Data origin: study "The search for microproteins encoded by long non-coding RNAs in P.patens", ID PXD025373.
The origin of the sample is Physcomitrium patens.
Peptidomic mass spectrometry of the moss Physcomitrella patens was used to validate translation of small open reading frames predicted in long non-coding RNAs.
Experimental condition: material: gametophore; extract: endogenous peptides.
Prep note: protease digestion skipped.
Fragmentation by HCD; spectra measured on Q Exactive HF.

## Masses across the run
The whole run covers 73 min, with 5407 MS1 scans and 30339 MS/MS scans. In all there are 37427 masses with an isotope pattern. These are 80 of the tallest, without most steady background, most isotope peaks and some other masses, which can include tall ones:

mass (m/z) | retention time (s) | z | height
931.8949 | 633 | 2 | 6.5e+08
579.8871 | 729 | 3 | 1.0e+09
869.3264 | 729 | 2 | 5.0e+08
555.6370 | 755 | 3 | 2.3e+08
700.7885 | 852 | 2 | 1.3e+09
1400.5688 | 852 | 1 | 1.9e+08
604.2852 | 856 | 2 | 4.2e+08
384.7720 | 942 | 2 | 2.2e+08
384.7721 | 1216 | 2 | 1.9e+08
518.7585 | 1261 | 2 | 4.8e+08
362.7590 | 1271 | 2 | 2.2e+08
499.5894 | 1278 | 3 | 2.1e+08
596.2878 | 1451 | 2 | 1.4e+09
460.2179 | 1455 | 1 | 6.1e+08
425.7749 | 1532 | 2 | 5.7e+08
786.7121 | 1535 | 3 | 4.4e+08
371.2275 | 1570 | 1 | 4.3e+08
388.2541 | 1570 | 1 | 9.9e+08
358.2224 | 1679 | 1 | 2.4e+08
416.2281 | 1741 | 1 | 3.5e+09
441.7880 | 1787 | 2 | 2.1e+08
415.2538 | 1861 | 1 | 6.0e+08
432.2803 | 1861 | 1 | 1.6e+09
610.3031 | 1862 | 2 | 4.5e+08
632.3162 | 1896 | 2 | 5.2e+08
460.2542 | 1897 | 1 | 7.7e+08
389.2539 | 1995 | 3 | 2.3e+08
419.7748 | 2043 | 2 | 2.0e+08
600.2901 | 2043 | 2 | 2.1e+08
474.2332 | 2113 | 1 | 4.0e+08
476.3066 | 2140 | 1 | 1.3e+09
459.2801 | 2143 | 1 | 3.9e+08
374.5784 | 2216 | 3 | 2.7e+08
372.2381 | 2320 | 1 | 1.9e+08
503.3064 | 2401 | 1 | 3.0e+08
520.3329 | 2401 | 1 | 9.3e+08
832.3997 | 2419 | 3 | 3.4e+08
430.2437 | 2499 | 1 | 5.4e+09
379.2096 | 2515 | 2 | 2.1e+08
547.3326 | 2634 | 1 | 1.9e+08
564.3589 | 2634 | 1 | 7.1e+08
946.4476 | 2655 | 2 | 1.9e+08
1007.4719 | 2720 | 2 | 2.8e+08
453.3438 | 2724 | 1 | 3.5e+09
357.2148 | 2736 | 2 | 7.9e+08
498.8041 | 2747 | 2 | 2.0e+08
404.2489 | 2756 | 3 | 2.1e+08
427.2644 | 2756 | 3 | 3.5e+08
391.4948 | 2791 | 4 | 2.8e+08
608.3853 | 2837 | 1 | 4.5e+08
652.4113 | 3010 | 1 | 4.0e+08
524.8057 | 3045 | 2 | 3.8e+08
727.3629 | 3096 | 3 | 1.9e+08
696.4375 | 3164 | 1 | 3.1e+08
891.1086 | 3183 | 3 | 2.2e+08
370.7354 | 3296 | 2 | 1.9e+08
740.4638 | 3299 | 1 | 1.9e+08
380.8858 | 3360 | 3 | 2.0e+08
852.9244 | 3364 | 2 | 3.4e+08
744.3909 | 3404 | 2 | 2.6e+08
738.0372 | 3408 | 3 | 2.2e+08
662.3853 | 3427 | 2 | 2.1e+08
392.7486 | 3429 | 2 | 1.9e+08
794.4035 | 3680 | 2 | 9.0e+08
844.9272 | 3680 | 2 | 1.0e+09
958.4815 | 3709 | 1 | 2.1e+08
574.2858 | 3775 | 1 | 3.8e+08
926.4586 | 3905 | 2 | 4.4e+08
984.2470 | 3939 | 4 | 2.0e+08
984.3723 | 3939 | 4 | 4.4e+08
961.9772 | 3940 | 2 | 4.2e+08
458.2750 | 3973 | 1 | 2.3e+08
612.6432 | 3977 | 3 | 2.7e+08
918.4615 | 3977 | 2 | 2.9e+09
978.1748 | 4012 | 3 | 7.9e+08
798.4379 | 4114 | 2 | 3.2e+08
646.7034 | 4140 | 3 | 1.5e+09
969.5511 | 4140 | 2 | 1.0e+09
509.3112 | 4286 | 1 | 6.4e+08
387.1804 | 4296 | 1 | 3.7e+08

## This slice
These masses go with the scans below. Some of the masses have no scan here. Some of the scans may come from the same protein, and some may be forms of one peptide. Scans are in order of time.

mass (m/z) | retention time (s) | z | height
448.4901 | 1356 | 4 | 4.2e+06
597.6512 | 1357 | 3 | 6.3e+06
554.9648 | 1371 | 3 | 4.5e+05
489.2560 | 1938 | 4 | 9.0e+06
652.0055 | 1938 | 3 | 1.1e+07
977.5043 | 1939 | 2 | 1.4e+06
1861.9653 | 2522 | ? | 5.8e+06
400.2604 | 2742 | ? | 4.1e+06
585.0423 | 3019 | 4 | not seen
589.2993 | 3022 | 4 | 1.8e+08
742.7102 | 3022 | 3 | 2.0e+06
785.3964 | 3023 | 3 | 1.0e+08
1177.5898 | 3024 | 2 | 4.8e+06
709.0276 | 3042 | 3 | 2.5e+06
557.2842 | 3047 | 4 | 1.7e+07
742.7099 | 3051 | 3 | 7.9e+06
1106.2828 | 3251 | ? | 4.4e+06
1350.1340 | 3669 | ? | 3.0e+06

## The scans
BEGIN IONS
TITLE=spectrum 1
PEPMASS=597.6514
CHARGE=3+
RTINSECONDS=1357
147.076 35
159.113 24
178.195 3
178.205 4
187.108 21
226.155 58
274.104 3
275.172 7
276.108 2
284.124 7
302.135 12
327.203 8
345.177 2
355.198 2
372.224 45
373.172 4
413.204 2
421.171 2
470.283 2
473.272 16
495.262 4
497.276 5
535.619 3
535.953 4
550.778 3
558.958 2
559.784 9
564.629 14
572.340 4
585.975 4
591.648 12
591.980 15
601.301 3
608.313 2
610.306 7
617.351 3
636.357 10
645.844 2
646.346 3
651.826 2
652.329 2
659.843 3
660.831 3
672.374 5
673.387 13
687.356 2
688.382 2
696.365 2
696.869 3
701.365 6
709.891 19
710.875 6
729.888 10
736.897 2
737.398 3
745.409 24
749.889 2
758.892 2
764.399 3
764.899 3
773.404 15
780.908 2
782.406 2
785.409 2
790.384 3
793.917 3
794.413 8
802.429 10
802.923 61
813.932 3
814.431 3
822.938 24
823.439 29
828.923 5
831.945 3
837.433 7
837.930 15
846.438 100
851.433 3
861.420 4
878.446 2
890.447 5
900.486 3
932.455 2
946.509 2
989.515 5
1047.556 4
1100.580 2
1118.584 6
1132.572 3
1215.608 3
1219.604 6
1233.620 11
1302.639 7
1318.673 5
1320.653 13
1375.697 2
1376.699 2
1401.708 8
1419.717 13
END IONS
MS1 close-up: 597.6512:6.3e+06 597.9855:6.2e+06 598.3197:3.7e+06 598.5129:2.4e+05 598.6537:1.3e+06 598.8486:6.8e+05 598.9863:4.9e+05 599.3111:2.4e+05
Proposed peptides:
1) VSDAFNRAKETVTPKQ, probability 0.99
Source protein: Uncharacterized protein (LOC112289950, A9SU25)
Peak identities: y1 = 147.08, a2 = 159.11, b2 = 187.11, PK internal = 226.16, SDA internal = 274.10, y2 = 275.17, b3-H2O = 284.12, b3 = 302.14, TPK internal = 327.20, a4 = 345.18, y3-NH3 = 355.20, y3 = 372.22, b4 = 373.17, SDAF internal = 421.17, NRAK internal = 470.28, y4 = 473.27, b9^2 = 495.26, y13^3 = 497.28, y14^3 = 535.62, y14^3 isotope = 535.95, b10-H2O^2 = 550.78, b10^2 = 559.78, y15^3 = 564.63, y5 = 572.34, p-H2O^3 = 591.65, p-NH3^3 = 591.98, b11-H2O^2 = 601.30, b11^2 = 610.31, y11^2 = 636.36, b12^2 = 659.84, y6 = 673.39, b13-H2O^2 = 701.37, y12^2 = 709.89, y13-NH3^2 = 736.90, y13-NH3^2 isotope = 737.40, y13^2 = 745.41, b14-H2O^2 = 749.89, b14^2 = 758.89, y7-NH3 = 785.41, b7 = 790.38, y14-H2O^2 = 793.92, y14-NH3^2 = 794.41, y7 = 802.43, y14^2 = 802.92, b15-H2O^2 = 813.93, b15-NH3^2 = 814.43, b15^2 = 822.94, b15^2 isotope = 823.44, y15-H2O^2 = 837.43, y15-NH3^2 = 837.93, y15^2 = 846.44, b8 = 861.42, b9 = 989.52, b11 = 1219.60, b12 = 1318.67, b13-H2O = 1401.71, b13 = 1419.72

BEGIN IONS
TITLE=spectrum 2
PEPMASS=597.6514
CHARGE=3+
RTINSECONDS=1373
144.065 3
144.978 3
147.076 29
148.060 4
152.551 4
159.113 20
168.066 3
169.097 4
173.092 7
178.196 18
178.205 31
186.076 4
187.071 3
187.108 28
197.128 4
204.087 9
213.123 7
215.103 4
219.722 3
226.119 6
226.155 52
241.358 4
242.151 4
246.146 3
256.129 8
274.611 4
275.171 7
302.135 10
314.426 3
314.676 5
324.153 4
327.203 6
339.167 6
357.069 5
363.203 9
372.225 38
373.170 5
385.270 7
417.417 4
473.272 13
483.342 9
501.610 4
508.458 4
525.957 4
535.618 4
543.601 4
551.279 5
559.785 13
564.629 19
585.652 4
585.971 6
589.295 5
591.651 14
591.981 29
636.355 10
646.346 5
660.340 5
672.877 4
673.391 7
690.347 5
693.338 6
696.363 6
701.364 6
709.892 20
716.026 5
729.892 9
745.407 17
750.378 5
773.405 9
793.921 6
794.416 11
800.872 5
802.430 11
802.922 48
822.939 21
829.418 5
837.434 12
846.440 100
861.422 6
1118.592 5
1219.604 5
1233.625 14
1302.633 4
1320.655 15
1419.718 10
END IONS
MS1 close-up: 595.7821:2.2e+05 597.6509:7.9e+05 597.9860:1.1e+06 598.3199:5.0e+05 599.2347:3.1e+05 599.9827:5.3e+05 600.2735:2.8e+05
The same precursor as scan 1 and at about the same time. Shared peaks include that scan's y7, y11^2, y12^2, y13^2, y14^2, y14^3, y15^2 and y15^3.
Proposed peptides:
1) VSDAFNRAKETVTPKQ, probability 0.99
Source protein: Uncharacterized protein (LOC112289950, A9SU25)
Peak identities: y1 = 147.08, a2 = 159.11, b2-H2O = 169.10, DA internal = 187.07, b2 = 187.11, PK internal = 226.16, y2 = 275.17, b3 = 302.14, TPK internal = 327.20, y3 = 372.23, b4 = 373.17, y4 = 473.27, y14^3 = 535.62, b10^2 = 559.79, y15^3 = 564.63, p-H2O^3 = 591.65, p-NH3^3 = 591.98, y11^2 = 636.36, y6 = 673.39, b13-H2O^2 = 701.36, y12^2 = 709.89, y13^2 = 745.41, b14-NH3^2 = 750.38, y14-H2O^2 = 793.92, y14-NH3^2 = 794.42, y7 = 802.43, y14^2 = 802.92, b15^2 = 822.94, y15-H2O^2 = 837.43, y15^2 = 846.44, b8 = 861.42, b11 = 1219.60, b13 = 1419.72

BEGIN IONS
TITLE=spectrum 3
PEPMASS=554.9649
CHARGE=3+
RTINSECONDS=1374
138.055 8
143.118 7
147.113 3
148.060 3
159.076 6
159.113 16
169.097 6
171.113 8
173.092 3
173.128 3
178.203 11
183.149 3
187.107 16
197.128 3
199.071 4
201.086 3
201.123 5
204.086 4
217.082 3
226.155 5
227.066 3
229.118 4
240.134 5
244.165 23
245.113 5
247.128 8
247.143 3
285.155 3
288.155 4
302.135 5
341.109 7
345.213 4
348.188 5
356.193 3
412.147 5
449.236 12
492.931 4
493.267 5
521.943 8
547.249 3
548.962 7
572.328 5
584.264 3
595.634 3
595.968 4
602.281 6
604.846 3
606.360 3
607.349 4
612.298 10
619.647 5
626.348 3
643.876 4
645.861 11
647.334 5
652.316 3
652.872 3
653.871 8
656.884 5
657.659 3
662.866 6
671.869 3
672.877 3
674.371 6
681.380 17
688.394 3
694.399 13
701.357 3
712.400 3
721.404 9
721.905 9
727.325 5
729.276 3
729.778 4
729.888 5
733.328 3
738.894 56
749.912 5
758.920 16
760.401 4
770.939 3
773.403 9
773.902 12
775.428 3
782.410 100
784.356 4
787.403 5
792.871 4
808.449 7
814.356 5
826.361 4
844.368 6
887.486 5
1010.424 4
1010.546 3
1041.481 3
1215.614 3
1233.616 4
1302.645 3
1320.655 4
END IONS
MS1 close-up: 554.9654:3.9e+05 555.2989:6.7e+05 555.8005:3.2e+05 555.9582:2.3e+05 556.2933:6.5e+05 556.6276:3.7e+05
Compared with scan 1, the neutral mass is about 128.06 Da lighter. Recurring here: scan 1's b2 and b3. Moved by the same mass, divided by the ion's charge: scan 1's y2 to 147.11 (y1 here), y3 to 244.17 (y2 here), y4 to 345.21 (y3 here), y7 to 674.37 (y6 here), y11^2 to 572.33 (y10^2 here).
Proposed peptides:
1) VSDAFNRAKETVTPK, probability 0.99
Source protein: Uncharacterized protein (LOC112289950, A9SU25)
Peak identities: y1 = 147.11, a2 = 159.11, b2-H2O = 169.10, TV-CO internal = 173.13, b2 = 187.11, TV internal = 201.12, y2-H2O = 226.16, y2 = 244.17, b3 = 302.14, y3 = 345.21, y13^3 = 492.93, y13^3 isotope = 493.27, y14^3 = 521.94, p-H2O^3 = 548.96, y10^2 = 572.33, y11^2 = 645.86, y6 = 674.37, y12^2 = 681.38, b13-H2O^2 = 701.36, y13-H2O^2 = 729.89, y13^2 = 738.89, y14-H2O^2 = 773.40, y14-NH3^2 = 773.90, y14^2 = 782.41

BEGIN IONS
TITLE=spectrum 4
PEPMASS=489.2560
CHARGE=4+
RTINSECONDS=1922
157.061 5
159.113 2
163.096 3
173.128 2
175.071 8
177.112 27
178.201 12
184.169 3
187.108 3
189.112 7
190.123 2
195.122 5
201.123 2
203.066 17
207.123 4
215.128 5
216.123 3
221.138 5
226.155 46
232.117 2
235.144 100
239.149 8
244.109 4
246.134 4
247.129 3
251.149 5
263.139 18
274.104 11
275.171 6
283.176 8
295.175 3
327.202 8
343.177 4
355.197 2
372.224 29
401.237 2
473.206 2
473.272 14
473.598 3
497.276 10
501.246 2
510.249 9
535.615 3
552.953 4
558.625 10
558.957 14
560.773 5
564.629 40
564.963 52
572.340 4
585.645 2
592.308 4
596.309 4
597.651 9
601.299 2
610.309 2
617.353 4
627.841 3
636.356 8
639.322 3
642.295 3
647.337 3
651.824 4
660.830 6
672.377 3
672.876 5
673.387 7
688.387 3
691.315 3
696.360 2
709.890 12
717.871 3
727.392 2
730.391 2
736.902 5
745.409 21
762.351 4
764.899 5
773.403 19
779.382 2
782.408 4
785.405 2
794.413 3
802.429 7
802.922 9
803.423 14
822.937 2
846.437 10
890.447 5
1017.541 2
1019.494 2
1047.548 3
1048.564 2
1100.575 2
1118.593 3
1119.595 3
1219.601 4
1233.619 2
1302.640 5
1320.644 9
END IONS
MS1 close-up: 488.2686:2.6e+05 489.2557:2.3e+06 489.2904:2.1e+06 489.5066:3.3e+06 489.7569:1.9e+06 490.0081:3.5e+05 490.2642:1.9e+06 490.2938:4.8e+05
Against scan 1, this peptide measures about 163.06 Da heavier. Recurring here: scan 1's y11^2, y12^2, y13^2, y13^3, y14^2, y14^3, y15^2 and y15^3.
Proposed peptides:
1) YVSDAFNRAKETVTPKQ, probability 0.99
Source protein: Uncharacterized protein (LOC112289950, A9SU25)
Peak identities: VS-CO internal = 159.11, TV-CO internal = 173.13, SD-CO internal = 175.07, VS internal = 187.11, TV internal = 201.12, SD internal = 203.07, PK internal = 226.16, a2 = 235.14, b2 = 263.14, SDA internal = 274.10, y2 = 275.17, TPK internal = 327.20, y3-NH3 = 355.20, y3 = 372.22, y4 = 473.27, y12^3 = 473.60, y13^3 = 497.28, y14^3 = 535.62, y15^3 = 564.63, y15^3 isotope = 564.96, y5 = 572.34, y16^3 = 597.65, y11-NH3^2 = 627.84, y11^2 = 636.36, y6 = 673.39, y12^2 = 709.89, y13-NH3^2 = 736.90, y13^2 = 745.41, y7-NH3 = 785.41, y14-NH3^2 = 794.41, y7 = 802.43, y14^2 = 802.92, y14^2 isotope = 803.42, y15^2 = 846.44

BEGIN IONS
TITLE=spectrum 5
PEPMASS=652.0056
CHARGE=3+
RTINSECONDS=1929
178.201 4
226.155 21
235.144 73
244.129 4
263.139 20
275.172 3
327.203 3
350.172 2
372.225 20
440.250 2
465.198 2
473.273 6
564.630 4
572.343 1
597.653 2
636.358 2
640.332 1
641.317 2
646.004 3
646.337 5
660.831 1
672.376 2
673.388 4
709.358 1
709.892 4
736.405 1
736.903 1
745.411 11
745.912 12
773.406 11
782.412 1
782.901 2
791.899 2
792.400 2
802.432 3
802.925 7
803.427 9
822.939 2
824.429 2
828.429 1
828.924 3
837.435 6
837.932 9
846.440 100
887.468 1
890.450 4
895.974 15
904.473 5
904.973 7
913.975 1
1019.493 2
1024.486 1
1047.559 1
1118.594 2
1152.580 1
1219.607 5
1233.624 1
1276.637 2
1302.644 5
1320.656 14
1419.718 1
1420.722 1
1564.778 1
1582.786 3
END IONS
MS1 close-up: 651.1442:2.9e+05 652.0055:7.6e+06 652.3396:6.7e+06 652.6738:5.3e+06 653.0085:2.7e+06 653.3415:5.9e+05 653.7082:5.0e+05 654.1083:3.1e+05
The same neutral mass as scan 4, at another charge and at about the same time. Shared peaks include that scan's y7, y11^2, y12^2, y13^2, y14^2, y15^2, y15^3 and y16^3.
Proposed peptides:
1) YVSDAFNRAKETVTPKQ, probability 0.99
Source protein: Uncharacterized protein (LOC112289950, A9SU25)
Peak identities: PK internal = 226.16, a2 = 235.14, b2 = 263.14, y2 = 275.17, TPK internal = 327.20, b3 = 350.17, y3 = 372.23, b4 = 465.20, y4 = 473.27, y15^3 = 564.63, y5 = 572.34, y16^3 = 597.65, y11^2 = 636.36, b11^2 = 641.32, p-H2O^3 = 646.00, p-NH3^3 = 646.34, y6 = 673.39, y12^2 = 709.89, y13-H2O^2 = 736.41, y13-NH3^2 = 736.90, y13^2 = 745.41, y13^2 isotope = 745.91, b14^2 = 791.90, b14^2 isotope = 792.40, y7 = 802.43, y14^2 = 802.93, y14^2 isotope = 803.43, y15-H2O^2 = 837.44, y15-NH3^2 = 837.93, y15^2 = 846.44, y16-NH3^2 = 887.47, y16^2 = 895.97, b16^2 = 904.47, b16^2 isotope = 904.97, b9 = 1024.49, b10 = 1152.58, b14-H2O = 1564.78, b14 = 1582.79

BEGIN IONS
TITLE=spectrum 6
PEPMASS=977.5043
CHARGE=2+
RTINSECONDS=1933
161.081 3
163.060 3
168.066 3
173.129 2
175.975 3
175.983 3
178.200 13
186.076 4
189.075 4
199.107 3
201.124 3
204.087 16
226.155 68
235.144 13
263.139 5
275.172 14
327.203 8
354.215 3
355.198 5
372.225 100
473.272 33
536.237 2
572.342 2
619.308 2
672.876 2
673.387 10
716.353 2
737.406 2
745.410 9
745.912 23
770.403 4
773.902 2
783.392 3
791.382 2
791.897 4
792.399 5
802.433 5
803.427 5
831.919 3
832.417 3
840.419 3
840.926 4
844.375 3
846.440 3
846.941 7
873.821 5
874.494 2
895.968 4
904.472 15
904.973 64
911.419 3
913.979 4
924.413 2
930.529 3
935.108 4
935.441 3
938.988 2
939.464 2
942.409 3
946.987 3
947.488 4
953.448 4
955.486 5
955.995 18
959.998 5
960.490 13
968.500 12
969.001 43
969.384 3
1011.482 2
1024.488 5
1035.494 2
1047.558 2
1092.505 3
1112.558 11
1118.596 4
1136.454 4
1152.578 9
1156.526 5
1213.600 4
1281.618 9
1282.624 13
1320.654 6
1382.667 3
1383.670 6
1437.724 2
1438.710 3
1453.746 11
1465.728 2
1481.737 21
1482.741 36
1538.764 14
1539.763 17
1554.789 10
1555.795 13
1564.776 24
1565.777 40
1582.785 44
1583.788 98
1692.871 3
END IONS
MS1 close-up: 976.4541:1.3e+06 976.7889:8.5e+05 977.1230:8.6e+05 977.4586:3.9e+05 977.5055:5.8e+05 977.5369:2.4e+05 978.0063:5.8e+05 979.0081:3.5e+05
Same neutral mass as scan 4, at another charge and at about the same time. Recurring here: scan 4's y2, y3, y4, y5, y6, y7, y13^2 and y15^2.
Proposed peptides:
1) YVSDAFNRAKETVTPKQ, probability 0.99
Source protein: Uncharacterized protein (LOC112289950, A9SU25)
Peak identities: TV-CO internal = 173.13, TP internal = 199.11, TV internal = 201.12, PK internal = 226.16, a2 = 235.14, b2 = 263.14, y2 = 275.17, TPK internal = 327.20, y3-H2O = 354.22, y3-NH3 = 355.20, y3 = 372.23, y4 = 473.27, b5 = 536.24, y5 = 572.34, y6 = 673.39, y13^2 = 745.41, b14-NH3^2 = 783.39, b14^2 = 791.90, b14^2 isotope = 792.40, y7 = 802.43, b15-NH3^2 = 831.92, b15-NH3^2 isotope = 832.42, b15^2 = 840.42, b15^2 isotope = 840.93, y15^2 = 846.44, y16^2 = 895.97, b16^2 = 904.47, y8 = 930.53, b8-H2O = 935.44, b8 = 953.45, p-H2O^2 = 968.50, p-NH3^2 = 969.00, b9 = 1024.49, b10 = 1152.58, b11 = 1281.62, b11 isotope = 1282.62, b12 = 1382.67, a13 = 1453.75, b13 = 1481.74, b13 isotope = 1482.74, a14 = 1554.79, a14 isotope = 1555.80, b14-H2O = 1564.78, b14-NH3 = 1565.78, b14 = 1582.79

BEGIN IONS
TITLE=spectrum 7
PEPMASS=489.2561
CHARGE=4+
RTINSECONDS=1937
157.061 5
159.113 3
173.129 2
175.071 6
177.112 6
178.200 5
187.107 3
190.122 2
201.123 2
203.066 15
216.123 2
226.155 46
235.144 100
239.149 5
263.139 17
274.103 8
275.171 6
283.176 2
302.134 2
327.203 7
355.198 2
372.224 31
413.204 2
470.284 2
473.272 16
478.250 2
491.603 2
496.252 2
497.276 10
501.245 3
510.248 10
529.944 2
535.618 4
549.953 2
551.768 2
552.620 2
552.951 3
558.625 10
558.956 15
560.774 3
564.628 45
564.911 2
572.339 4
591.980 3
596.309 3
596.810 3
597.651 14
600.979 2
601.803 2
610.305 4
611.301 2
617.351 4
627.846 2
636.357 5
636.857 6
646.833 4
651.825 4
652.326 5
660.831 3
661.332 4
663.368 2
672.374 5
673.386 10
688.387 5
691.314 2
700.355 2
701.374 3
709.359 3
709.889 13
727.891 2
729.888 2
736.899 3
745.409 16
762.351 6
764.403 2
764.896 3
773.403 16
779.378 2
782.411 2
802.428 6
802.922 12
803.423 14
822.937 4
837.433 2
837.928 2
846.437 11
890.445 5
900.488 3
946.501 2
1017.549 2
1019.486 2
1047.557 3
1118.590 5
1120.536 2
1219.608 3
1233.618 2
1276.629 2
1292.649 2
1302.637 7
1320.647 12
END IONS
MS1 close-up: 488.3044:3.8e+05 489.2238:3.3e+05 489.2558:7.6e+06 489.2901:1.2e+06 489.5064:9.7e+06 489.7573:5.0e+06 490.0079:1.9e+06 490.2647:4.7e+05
Same neutral mass as scan 5, in a different charge state and at about the same time. Recurring here: scan 5's y7, y11^2, y12^2, y13^2, y14^2, y15^2, y15^3 and y16^3.
Proposed peptides:
1) YVSDAFNRAKETVTPKQ, probability 0.99
Source protein: Uncharacterized protein (LOC112289950, A9SU25)
Peak identities: VS-CO internal = 159.11, TV-CO internal = 173.13, SD-CO internal = 175.07, VS internal = 187.11, TV internal = 201.12, SD internal = 203.07, PK internal = 226.16, a2 = 235.14, b2 = 263.14, SDA internal = 274.10, y2 = 275.17, VSD internal = 302.13, TPK internal = 327.20, y3-NH3 = 355.20, y3 = 372.22, NRAK internal = 470.28, y4 = 473.27, y13^3 = 497.28, y14^3 = 535.62, y15^3 = 564.63, y5 = 572.34, y16^3 = 597.65, y11-NH3^2 = 627.85, y11^2 = 636.36, y11^2 isotope = 636.86, y6 = 673.39, y12-NH3^2 = 701.37, y12^2 = 709.89, y13-NH3^2 = 736.90, y13^2 = 745.41, y7 = 802.43, y14^2 = 802.92, y14^2 isotope = 803.42, y15-H2O^2 = 837.43, y15-NH3^2 = 837.93, y15^2 = 846.44

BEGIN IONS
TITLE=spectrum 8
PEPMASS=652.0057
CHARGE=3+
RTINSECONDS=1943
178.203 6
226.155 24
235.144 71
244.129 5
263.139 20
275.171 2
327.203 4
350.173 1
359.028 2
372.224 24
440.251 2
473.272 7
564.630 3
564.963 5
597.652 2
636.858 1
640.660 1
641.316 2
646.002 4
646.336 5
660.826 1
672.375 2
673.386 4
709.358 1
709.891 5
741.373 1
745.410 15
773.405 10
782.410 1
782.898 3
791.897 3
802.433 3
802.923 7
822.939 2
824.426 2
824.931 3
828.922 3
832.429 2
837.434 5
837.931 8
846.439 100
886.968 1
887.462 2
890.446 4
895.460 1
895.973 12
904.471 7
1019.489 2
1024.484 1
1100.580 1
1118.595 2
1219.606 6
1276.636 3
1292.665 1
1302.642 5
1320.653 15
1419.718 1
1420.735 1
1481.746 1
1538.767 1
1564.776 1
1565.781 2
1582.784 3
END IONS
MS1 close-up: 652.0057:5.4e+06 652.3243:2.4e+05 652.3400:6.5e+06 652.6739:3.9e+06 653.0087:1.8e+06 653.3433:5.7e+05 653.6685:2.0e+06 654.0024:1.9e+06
The same neutral mass as scan 7, in a different charge state and at about the same time. Recurring here: scan 7's y6, y7, y12^2, y13^2, y14^2, y15^2, y15^3 and y16^3.
Proposed peptides:
1) YVSDAFNRAKETVTPKQ, probability 0.99
Source protein: Uncharacterized protein (LOC112289950, A9SU25)
Peak identities: PK internal = 226.16, a2 = 235.14, b2 = 263.14, y2 = 275.17, TPK internal = 327.20, b3 = 350.17, y3 = 372.22, y4 = 473.27, y15^3 = 564.63, y15^3 isotope = 564.96, y16^3 = 597.65, b11^2 = 641.32, p-H2O^3 = 646.00, p-NH3^3 = 646.34, y6 = 673.39, y12^2 = 709.89, b13^2 = 741.37, y13^2 = 745.41, b14-H2O^2 = 782.90, b14^2 = 791.90, y7 = 802.43, y14^2 = 802.92, y15-H2O^2 = 837.43, y15-NH3^2 = 837.93, y15^2 = 846.44, y16-H2O^2 = 886.97, y16-NH3^2 = 887.46, b16-H2O^2 = 895.46, y16^2 = 895.97, b16^2 = 904.47, b9 = 1024.48, b13 = 1481.75, b14-H2O = 1564.78, b14-H2O isotope = 1565.78, b14 = 1582.78

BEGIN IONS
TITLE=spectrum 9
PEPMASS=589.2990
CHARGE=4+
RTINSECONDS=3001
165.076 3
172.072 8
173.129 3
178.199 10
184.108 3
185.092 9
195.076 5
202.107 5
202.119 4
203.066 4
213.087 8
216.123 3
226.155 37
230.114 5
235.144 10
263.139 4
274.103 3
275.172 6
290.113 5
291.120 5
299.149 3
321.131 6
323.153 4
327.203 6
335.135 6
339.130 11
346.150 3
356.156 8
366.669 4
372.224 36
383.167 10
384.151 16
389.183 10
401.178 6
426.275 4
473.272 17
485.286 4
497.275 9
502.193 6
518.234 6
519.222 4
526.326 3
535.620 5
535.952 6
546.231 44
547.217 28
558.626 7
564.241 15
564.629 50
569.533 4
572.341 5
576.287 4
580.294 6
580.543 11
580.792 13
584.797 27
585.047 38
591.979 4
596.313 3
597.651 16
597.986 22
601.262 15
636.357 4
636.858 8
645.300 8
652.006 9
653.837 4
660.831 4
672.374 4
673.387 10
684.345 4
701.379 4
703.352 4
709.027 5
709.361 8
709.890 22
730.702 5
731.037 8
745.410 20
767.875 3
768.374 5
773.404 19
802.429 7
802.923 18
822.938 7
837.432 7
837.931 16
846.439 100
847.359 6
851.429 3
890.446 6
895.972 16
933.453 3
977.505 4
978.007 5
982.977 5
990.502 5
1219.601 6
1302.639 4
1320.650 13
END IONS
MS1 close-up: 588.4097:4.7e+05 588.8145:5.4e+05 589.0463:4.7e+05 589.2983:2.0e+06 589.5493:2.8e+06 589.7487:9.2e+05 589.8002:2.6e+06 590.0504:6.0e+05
Against scan 7, the neutral mass is about 400.17 Da heavier. The peaks in common include that scan's y12^2, y13^2, y13^3, y14^2, y14^3, y15^2, y15^3 and y16^3.
Proposed peptides:
1) QTGNYVSDAFNRAKETVTPKQ, probability 0.99
Source protein: Uncharacterized protein (LOC112289950, A9SU25)
Peak identities: GN internal = 172.07, a2 = 202.12, SD internal = 203.07, b2-NH3 = 213.09, PK internal = 226.16, b2 = 230.11, YV-CO internal = 235.14, YV internal = 263.14, SDA internal = 274.10, y2 = 275.17, TPK internal = 327.20, GNY internal = 335.14, y3 = 372.22, b4-H2O = 383.17, b4-NH3 = 384.15, b4 = 401.18, y4 = 473.27, RAKE internal = 485.29, y13^3 = 497.28, y14^3 = 535.62, y14^3 isotope = 535.95, b5-H2O = 546.23, b5-NH3 = 547.22, b5 = 564.24, y15^3 = 564.63, y5 = 572.34, p-H2O^4 = 584.80, p-NH3^4 = 585.05, y16^3 = 597.65, y16^3 isotope = 597.99, y11^2 = 636.36, b6-H2O = 645.30, y17^3 = 652.01, y6 = 673.39, y12-NH3^2 = 701.38, y19^3 = 709.03, y19^3 isotope = 709.36, y12^2 = 709.89, y13^2 = 745.41, b14-H2O^2 = 767.88, b14-H2O^2 isotope = 768.37, y7 = 802.43, y14^2 = 802.92, y15-H2O^2 = 837.43, y15-NH3^2 = 837.93, y15^2 = 846.44, b8-H2O = 847.36, y16^2 = 895.97, y17^2 = 977.51, y17^2 isotope = 978.01, b18-H2O^2 = 982.98

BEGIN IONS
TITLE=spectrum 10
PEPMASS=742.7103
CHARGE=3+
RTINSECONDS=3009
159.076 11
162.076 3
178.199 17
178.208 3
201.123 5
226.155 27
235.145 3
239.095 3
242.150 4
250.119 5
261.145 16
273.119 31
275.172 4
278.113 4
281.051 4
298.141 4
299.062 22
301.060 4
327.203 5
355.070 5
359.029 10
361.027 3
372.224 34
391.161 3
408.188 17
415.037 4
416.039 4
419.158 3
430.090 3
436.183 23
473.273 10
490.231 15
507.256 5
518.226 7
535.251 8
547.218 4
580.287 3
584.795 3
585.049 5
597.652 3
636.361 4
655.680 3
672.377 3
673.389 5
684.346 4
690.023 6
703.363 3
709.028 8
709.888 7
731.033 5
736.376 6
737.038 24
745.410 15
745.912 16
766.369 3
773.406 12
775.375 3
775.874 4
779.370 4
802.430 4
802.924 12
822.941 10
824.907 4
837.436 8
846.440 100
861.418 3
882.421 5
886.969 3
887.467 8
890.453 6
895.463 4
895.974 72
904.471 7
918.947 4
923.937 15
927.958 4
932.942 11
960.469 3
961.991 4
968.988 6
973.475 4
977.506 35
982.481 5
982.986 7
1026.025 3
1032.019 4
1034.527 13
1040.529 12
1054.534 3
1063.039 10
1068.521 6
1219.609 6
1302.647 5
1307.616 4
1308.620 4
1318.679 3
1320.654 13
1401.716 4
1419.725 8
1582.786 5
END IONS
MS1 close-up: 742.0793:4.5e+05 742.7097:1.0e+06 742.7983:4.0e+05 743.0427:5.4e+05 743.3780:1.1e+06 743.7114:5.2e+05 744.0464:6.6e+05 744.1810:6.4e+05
Relative to scan 9, this peptide measures about 128.06 Da lighter. Recurring here: that scan's y11^2, y12^2, y13^2, y14^2, y15^2, y16^2, y17^2 and y19^3. Moved by the same mass: scan 9's b4 to 273.12 (b3 here), b5 to 436.18 (b4 here).
Proposed peptides:
1) TGNYVSDAFNRAKETVTPKQ, probability 0.99
Source protein: Uncharacterized protein (LOC112289950, A9SU25)
Peak identities: b2 = 159.08, TV internal = 201.12, PK internal = 226.16, NY-CO internal = 250.12, b3 = 273.12, y2 = 275.17, NY internal = 278.11, TPK internal = 327.20, y3 = 372.22, a4 = 408.19, b4-NH3 = 419.16, b4 = 436.18, y4 = 473.27, a5 = 507.26, b5-NH3 = 518.23, b5 = 535.25, y11^2 = 636.36, y6 = 673.39, y18^3 = 690.02, y19^3 = 709.03, y12^2 = 709.89, p-NH3^3 = 737.04, y13^2 = 745.41, y13^2 isotope = 745.91, y7 = 802.43, y14^2 = 802.92, y15-H2O^2 = 837.44, y15^2 = 846.44, y16-H2O^2 = 886.97, y16-NH3^2 = 887.47, y16^2 = 895.97, b17-H2O^2 = 918.95, b17^2 = 927.96, y17-NH3^2 = 968.99, y17^2 = 977.51, b19-NH3^2 = 1032.02, y18^2 = 1034.53, b19^2 = 1040.53, y19-NH3^2 = 1054.53, y19^2 = 1063.04

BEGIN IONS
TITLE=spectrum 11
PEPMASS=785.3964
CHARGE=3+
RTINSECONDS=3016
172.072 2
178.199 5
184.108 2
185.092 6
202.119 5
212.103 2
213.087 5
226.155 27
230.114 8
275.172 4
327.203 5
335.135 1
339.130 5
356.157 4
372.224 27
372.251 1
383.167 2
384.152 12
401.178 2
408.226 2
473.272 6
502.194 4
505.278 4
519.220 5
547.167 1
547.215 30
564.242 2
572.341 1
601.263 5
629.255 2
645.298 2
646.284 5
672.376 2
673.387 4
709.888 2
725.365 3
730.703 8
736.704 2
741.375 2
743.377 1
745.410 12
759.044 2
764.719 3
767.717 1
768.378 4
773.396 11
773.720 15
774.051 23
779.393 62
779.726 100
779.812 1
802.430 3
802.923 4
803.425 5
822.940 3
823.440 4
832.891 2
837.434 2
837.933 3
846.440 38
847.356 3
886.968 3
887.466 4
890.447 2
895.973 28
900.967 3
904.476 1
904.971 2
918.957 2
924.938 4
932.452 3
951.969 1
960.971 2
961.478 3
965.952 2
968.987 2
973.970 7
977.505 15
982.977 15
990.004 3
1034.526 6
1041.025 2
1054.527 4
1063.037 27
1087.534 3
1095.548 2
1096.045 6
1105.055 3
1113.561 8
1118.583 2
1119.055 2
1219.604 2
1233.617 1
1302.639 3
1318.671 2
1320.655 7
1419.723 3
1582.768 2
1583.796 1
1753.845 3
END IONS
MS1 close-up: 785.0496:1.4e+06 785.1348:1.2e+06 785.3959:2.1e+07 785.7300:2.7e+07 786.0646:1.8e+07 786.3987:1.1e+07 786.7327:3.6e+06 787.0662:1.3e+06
The same neutral mass as scan 9, in a different charge state and at about the same time. Recurring here: scan 9's y6, y7, y12^2, y13^2, y14^2, y15^2, y16^2 and y17^2.
Proposed peptides:
1) QTGNYVSDAFNRAKETVTPKQ, probability 0.99
Source protein: Uncharacterized protein (LOC112289950, A9SU25)
Peak identities: GN internal = 172.07, a2 = 202.12, b2-H2O = 212.10, b2-NH3 = 213.09, PK internal = 226.16, b2 = 230.11, y2 = 275.17, TPK internal = 327.20, GNY internal = 335.14, y3 = 372.22, b4-H2O = 383.17, b4-NH3 = 384.15, b4 = 401.18, y4 = 473.27, b5-NH3 = 547.22, b5 = 564.24, y5 = 572.34, b6-H2O = 645.30, b6-NH3 = 646.28, y6 = 673.39, y12^2 = 709.89, y13^2 = 745.41, p-H2O^3 = 779.39, p-NH3^3 = 779.73, y7 = 802.43, y14^2 = 802.92, y14^2 isotope = 803.43, b15-NH3^2 = 832.89, y15-H2O^2 = 837.43, y15-NH3^2 = 837.93, y15^2 = 846.44, b8-H2O = 847.36, y16-H2O^2 = 886.97, y16-NH3^2 = 887.47, y16^2 = 895.97, b17-H2O^2 = 932.45, y17-NH3^2 = 968.99, y17^2 = 977.51, b18-H2O^2 = 982.98, y18^2 = 1034.53, y19-NH3^2 = 1054.53, y19^2 = 1063.04, b20-H2O^2 = 1095.55, b20-NH3^2 = 1096.05, y20-NH3^2 = 1105.06, y20^2 = 1113.56

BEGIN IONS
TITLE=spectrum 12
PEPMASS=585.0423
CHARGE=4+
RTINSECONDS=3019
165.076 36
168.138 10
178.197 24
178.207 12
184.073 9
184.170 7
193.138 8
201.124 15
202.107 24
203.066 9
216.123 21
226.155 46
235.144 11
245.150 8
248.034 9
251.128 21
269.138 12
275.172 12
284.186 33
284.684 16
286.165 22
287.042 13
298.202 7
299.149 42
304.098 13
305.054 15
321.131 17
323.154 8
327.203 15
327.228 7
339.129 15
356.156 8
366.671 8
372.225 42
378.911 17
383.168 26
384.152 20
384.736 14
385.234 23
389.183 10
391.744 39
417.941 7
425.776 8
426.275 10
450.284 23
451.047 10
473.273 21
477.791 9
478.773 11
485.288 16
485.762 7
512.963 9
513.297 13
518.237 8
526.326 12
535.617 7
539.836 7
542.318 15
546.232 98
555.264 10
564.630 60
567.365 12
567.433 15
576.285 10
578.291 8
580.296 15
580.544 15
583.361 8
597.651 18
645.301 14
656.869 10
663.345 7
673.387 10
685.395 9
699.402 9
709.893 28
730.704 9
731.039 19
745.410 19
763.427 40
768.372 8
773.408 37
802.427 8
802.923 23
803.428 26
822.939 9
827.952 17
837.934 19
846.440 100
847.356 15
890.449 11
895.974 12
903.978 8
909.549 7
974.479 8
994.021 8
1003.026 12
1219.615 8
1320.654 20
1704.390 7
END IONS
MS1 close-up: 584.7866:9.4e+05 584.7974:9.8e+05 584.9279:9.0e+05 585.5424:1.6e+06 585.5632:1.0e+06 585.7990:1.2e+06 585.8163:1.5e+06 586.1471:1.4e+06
Against scan 9, this peptide measures about 17.03 Da lighter. The peaks in common include that scan's y12^2, y13^2, y14^2, y14^3, y15^2, y15^3, y16^2 and y16^3. Moved by the same mass: scan 9's b4 to 384.15.
Proposed peptides:
1) (-17.03)-QTGNYVSDAFNRAKETVTPKQ, probability 0.99
Source protein: Uncharacterized protein (LOC112289950, A9SU25)
Peak identities: y2 = 275.17, TPK internal = 327.20, a4 = 356.16, y3 = 372.23, b4 = 384.15, y4 = 473.27, y14^3 = 535.62, y15^3 = 564.63, p-H2O^4 = 580.54, y16^3 = 597.65, y6 = 673.39, y12^2 = 709.89, b20^3 = 731.04, y13^2 = 745.41, b14^2 = 768.37, y7 = 802.43, y14^2 = 802.92, y14^2 isotope = 803.43, y15-NH3^2 = 837.93, y15^2 = 846.44, y16^2 = 895.97

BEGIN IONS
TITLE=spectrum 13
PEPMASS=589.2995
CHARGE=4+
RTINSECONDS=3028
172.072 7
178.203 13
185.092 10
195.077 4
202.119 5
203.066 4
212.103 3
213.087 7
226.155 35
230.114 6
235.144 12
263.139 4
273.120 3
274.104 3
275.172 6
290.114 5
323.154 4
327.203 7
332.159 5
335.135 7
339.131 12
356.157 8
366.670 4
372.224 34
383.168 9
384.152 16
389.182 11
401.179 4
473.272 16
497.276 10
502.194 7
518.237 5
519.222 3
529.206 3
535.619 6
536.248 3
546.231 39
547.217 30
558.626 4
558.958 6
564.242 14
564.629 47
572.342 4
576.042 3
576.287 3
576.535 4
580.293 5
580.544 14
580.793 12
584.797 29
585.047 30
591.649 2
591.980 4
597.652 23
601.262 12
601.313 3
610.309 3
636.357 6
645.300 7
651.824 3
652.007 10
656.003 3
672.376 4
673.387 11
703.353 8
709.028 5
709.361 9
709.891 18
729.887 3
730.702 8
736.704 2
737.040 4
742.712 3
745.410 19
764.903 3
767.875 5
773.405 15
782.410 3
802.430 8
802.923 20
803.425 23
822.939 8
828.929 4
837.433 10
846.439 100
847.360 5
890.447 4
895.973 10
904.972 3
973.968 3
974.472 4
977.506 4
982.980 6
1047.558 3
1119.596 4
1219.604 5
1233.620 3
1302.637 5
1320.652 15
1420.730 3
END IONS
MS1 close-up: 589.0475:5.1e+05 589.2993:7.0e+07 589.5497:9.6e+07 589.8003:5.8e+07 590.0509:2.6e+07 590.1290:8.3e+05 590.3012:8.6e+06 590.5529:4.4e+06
The same neutral mass as scan 11, in a different charge state and at about the same time. Recurring here: that scan's y6, y7, y12^2, y13^2, y14^2, y15^2, y16^2 and y17^2.
Proposed peptides:
1) QTGNYVSDAFNRAKETVTPKQ, probability 0.99
Source protein: Uncharacterized protein (LOC112289950, A9SU25)
Peak identities: GN internal = 172.07, a2 = 202.12, SD internal = 203.07, b2-H2O = 212.10, b2-NH3 = 213.09, PK internal = 226.16, b2 = 230.11, YV-CO internal = 235.14, YV internal = 263.14, TGN internal = 273.12, SDA internal = 274.10, y2 = 275.17, TPK internal = 327.20, GNY internal = 335.14, y3 = 372.22, b4-H2O = 383.17, b4-NH3 = 384.15, b4 = 401.18, y4 = 473.27, y13^3 = 497.28, y14^3 = 535.62, a5 = 536.25, b5-H2O = 546.23, b5-NH3 = 547.22, b5 = 564.24, y15^3 = 564.63, y5 = 572.34, p-H2O^4 = 584.80, p-NH3^4 = 585.05, y16^3 = 597.65, y11^2 = 636.36, b6-H2O = 645.30, y17^3 = 652.01, y6 = 673.39, y19^3 = 709.03, y19^3 isotope = 709.36, y12^2 = 709.89, b20^3 = 736.70, b20^3 isotope = 737.04, y20^3 = 742.71, y13^2 = 745.41, b14-H2O^2 = 767.88, y7 = 802.43, y14^2 = 802.92, y14^2 isotope = 803.43, y15-H2O^2 = 837.43, y15^2 = 846.44, b8-H2O = 847.36, y16^2 = 895.97, y17^2 = 977.51, b18-H2O^2 = 982.98

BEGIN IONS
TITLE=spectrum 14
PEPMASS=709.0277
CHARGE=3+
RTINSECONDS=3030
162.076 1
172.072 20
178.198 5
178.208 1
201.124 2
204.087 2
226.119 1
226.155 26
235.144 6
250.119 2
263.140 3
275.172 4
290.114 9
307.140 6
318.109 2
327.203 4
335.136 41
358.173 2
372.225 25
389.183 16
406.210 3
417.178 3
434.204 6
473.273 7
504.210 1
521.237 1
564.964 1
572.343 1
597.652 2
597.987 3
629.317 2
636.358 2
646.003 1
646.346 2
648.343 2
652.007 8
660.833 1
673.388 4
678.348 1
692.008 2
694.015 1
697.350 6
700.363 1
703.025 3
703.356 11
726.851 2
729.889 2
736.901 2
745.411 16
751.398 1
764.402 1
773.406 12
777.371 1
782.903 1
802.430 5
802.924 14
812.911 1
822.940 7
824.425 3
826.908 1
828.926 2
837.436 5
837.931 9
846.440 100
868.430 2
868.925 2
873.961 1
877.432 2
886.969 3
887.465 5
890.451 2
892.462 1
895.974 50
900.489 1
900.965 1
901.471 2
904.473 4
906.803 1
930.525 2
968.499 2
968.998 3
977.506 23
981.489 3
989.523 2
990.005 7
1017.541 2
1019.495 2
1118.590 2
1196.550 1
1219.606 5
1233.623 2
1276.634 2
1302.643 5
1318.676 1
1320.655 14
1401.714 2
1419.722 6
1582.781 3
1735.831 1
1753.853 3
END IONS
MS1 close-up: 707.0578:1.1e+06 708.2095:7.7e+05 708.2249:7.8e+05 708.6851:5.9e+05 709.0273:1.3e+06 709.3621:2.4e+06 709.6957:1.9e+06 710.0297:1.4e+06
Against scan 10, the neutral mass is about 101.05 Da lighter. Shared peaks include scan 10's y6, y7, y11^2, y13^2, y14^2, y15^2, y16^2 and y17^2. Shifted by that mass, divided by the ion's charge: that scan's b3 to 172.07 (b2 here), b4 to 335.14 (b3 here), b5 to 434.20 (b4 here), b17^2 to 877.43 (b16^2 here), b19^2 to 990.01 (b18^2 here).
Proposed peptides:
1) GNYVSDAFNRAKETVTPKQ, probability 0.99
Source protein: Uncharacterized protein (LOC112289950, A9SU25)
Peak identities: b2 = 172.07, TV internal = 201.12, PK internal = 226.16, YV-CO internal = 235.14, YV internal = 263.14, y2 = 275.17, a3 = 307.14, b3-NH3 = 318.11, TPK internal = 327.20, b3 = 335.14, y3 = 372.23, a4 = 406.21, b4-NH3 = 417.18, b4 = 434.20, y4 = 473.27, b5-NH3 = 504.21, b5 = 521.24, y5 = 572.34, y16^3 = 597.65, y11^2 = 636.36, y17^3 = 652.01, y6 = 673.39, p-H2O^3 = 703.03, p-NH3^3 = 703.36, b13^2 = 726.85, y13-NH3^2 = 736.90, y13^2 = 745.41, b14^2 = 777.37, y7 = 802.43, y14^2 = 802.92, b15^2 = 826.91, y15-H2O^2 = 837.44, y15-NH3^2 = 837.93, y15^2 = 846.44, b16-H2O^2 = 868.43, b16-NH3^2 = 868.93, b16^2 = 877.43, y16-H2O^2 = 886.97, y16-NH3^2 = 887.47, y16^2 = 895.97, y8 = 930.53, y17-H2O^2 = 968.50, y17-NH3^2 = 969.00, y17^2 = 977.51, b18-NH3^2 = 981.49, b18^2 = 990.01, b16-H2O = 1735.83, b16 = 1753.85

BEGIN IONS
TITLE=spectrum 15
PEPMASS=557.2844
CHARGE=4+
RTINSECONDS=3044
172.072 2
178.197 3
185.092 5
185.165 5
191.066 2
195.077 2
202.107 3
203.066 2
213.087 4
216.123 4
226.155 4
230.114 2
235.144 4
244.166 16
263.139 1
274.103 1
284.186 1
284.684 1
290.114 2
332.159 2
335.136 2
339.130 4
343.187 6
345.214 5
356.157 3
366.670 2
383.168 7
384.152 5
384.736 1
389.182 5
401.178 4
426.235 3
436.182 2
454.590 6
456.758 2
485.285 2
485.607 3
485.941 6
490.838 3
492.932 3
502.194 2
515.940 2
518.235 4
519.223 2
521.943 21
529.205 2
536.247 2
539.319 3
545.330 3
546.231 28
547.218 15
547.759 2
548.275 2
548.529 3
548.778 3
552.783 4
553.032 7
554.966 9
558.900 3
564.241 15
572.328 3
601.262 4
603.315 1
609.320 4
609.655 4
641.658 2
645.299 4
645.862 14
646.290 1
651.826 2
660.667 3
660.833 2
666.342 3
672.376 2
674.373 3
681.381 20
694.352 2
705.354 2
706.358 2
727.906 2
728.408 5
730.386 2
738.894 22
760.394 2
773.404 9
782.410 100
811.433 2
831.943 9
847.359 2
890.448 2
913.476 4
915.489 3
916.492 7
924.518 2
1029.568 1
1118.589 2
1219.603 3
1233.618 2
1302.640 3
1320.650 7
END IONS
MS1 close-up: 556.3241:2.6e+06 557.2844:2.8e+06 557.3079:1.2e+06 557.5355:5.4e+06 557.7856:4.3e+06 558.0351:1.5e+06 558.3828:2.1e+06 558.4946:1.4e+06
Relative to scan 9, the neutral mass is about 128.06 Da lighter. Shared peaks include that scan's b2, b4 and b5. Moved by the same mass, divided by the ion's charge: that scan's y3 to 244.17 (y2 here), y4 to 345.21 (y3 here), y6 to 545.33 (y5 here), y7 to 674.37 (y6 here), y11^2 to 572.33 (y10^2 here).
Proposed peptides:
1) QTGNYVSDAFNRAKETVTPK, probability 0.99
Source protein: Uncharacterized protein (LOC112289950, A9SU25)
Peak identities: GN internal = 172.07, SD internal = 203.07, b2-NH3 = 213.09, y2-H2O = 226.16, b2 = 230.11, YV-CO internal = 235.14, y2 = 244.17, YV internal = 263.14, SDA internal = 274.10, GNY internal = 335.14, y3 = 345.21, b4-H2O = 383.17, b4-NH3 = 384.15, b4 = 401.18, TGNY internal = 436.18, y12^3 = 454.59, RAKE internal = 485.29, y13^3 = 492.93, y14^3 = 521.94, a5 = 536.25, y5 = 545.33, b5-H2O = 546.23, b5-NH3 = 547.22, p-H2O^4 = 552.78, p-NH3^4 = 553.03, y15^3 = 554.97, b5 = 564.24, y10^2 = 572.33, y16^3 = 609.32, y16^3 isotope = 609.66, b6-H2O = 645.30, y11^2 = 645.86, b6-NH3 = 646.29, y18^3 = 666.34, y12-H2O^2 = 672.38, y6 = 674.37, y12^2 = 681.38, y13-NH3^2 = 730.39, y13^2 = 738.89, y14-H2O^2 = 773.40, y14^2 = 782.41, y15^2 = 831.94, b8-H2O = 847.36, y16^2 = 913.48

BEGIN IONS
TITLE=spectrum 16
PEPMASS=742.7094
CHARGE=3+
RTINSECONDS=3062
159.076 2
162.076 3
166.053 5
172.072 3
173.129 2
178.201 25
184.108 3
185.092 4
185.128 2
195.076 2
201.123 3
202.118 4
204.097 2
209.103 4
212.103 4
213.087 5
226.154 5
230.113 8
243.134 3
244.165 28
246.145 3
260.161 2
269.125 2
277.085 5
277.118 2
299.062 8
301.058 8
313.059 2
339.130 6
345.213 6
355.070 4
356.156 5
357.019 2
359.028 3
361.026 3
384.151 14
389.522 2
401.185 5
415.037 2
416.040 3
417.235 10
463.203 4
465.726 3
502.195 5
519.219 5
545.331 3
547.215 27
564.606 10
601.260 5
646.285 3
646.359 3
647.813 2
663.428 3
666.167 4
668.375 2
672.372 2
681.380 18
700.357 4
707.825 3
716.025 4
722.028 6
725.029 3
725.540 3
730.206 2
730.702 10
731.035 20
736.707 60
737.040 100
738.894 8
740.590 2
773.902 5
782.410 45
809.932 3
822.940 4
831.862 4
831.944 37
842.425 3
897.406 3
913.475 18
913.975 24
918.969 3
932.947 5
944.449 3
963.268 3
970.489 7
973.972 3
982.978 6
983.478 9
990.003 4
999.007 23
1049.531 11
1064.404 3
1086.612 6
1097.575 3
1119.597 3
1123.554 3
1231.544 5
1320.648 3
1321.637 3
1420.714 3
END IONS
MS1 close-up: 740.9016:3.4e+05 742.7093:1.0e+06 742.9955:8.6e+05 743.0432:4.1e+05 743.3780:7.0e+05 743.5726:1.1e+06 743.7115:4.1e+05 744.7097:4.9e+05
Same neutral mass as scan 15, at another charge and at about the same time. The peaks in common include that scan's y2, y3, y5, y12^2, y13^2, y14^2, y15^2 and y16^2.
Proposed peptides:
1) QTGNYVSDAFNRAKETVTPK, probability 0.99
Source protein: Uncharacterized protein (LOC112289950, A9SU25)
Peak identities: TG internal = 159.08, GN internal = 172.07, TV-CO internal = 173.13, TV internal = 201.12, a2 = 202.12, b2-H2O = 212.10, b2-NH3 = 213.09, y2-H2O = 226.15, b2 = 230.11, y2 = 244.17, b3-H2O = 269.13, y3 = 345.21, b4-NH3 = 384.15, y5 = 545.33, b5-NH3 = 547.22, b6-NH3 = 646.29, y12-H2O^2 = 672.37, y12^2 = 681.38, p-H2O^3 = 736.71, p-NH3^3 = 737.04, y13^2 = 738.89, y14-NH3^2 = 773.90, y14^2 = 782.41, y15-H2O^2 = 822.94, y15^2 = 831.94, y16^2 = 913.48, y16^2 isotope = 913.98, b17-NH3^2 = 932.95, y17^2 = 970.49, b18-H2O^2 = 982.98, b18-H2O^2 isotope = 983.48, y18-H2O^2 = 990.00, y18^2 = 999.01, y19^2 = 1049.53

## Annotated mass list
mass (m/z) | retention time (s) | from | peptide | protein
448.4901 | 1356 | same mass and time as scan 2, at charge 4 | VSDAFNRAKETVTPKQ | Uncharacterized protein (A9SU25)
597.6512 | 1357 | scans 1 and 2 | VSDAFNRAKETVTPKQ | Uncharacterized protein (A9SU25)
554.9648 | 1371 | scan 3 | VSDAFNRAKETVTPK | Uncharacterized protein (A9SU25)
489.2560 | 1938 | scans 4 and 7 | YVSDAFNRAKETVTPKQ | Uncharacterized protein (A9SU25)
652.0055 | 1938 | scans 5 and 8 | YVSDAFNRAKETVTPKQ | Uncharacterized protein (A9SU25)
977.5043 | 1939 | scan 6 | YVSDAFNRAKETVTPKQ | Uncharacterized protein (A9SU25)
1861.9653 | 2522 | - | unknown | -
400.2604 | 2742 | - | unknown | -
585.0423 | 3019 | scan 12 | (-17.03)-QTGNYVSDAFNRAKETVTPKQ | Uncharacterized protein (A9SU25)
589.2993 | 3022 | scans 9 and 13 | QTGNYVSDAFNRAKETVTPKQ | Uncharacterized protein (A9SU25)
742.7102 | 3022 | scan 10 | TGNYVSDAFNRAKETVTPKQ | Uncharacterized protein (A9SU25)
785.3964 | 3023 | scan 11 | QTGNYVSDAFNRAKETVTPKQ | Uncharacterized protein (A9SU25)
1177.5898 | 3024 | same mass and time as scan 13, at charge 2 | QTGNYVSDAFNRAKETVTPKQ | Uncharacterized protein (A9SU25)
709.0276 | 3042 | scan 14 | GNYVSDAFNRAKETVTPKQ | Uncharacterized protein (A9SU25)
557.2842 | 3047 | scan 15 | QTGNYVSDAFNRAKETVTPK | Uncharacterized protein (A9SU25)
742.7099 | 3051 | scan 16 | QTGNYVSDAFNRAKETVTPK | Uncharacterized protein (A9SU25)
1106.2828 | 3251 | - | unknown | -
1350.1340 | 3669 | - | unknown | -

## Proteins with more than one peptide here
- Scans 1, 2, 3, 4, 5, 6, 7, 8, 9, 10, 11, 12, 13, 14, 15 and 16: 7 peptides of Uncharacterized protein (LOC112289950, A9SU25). These scans cover residues 170-190 of its 190 residues.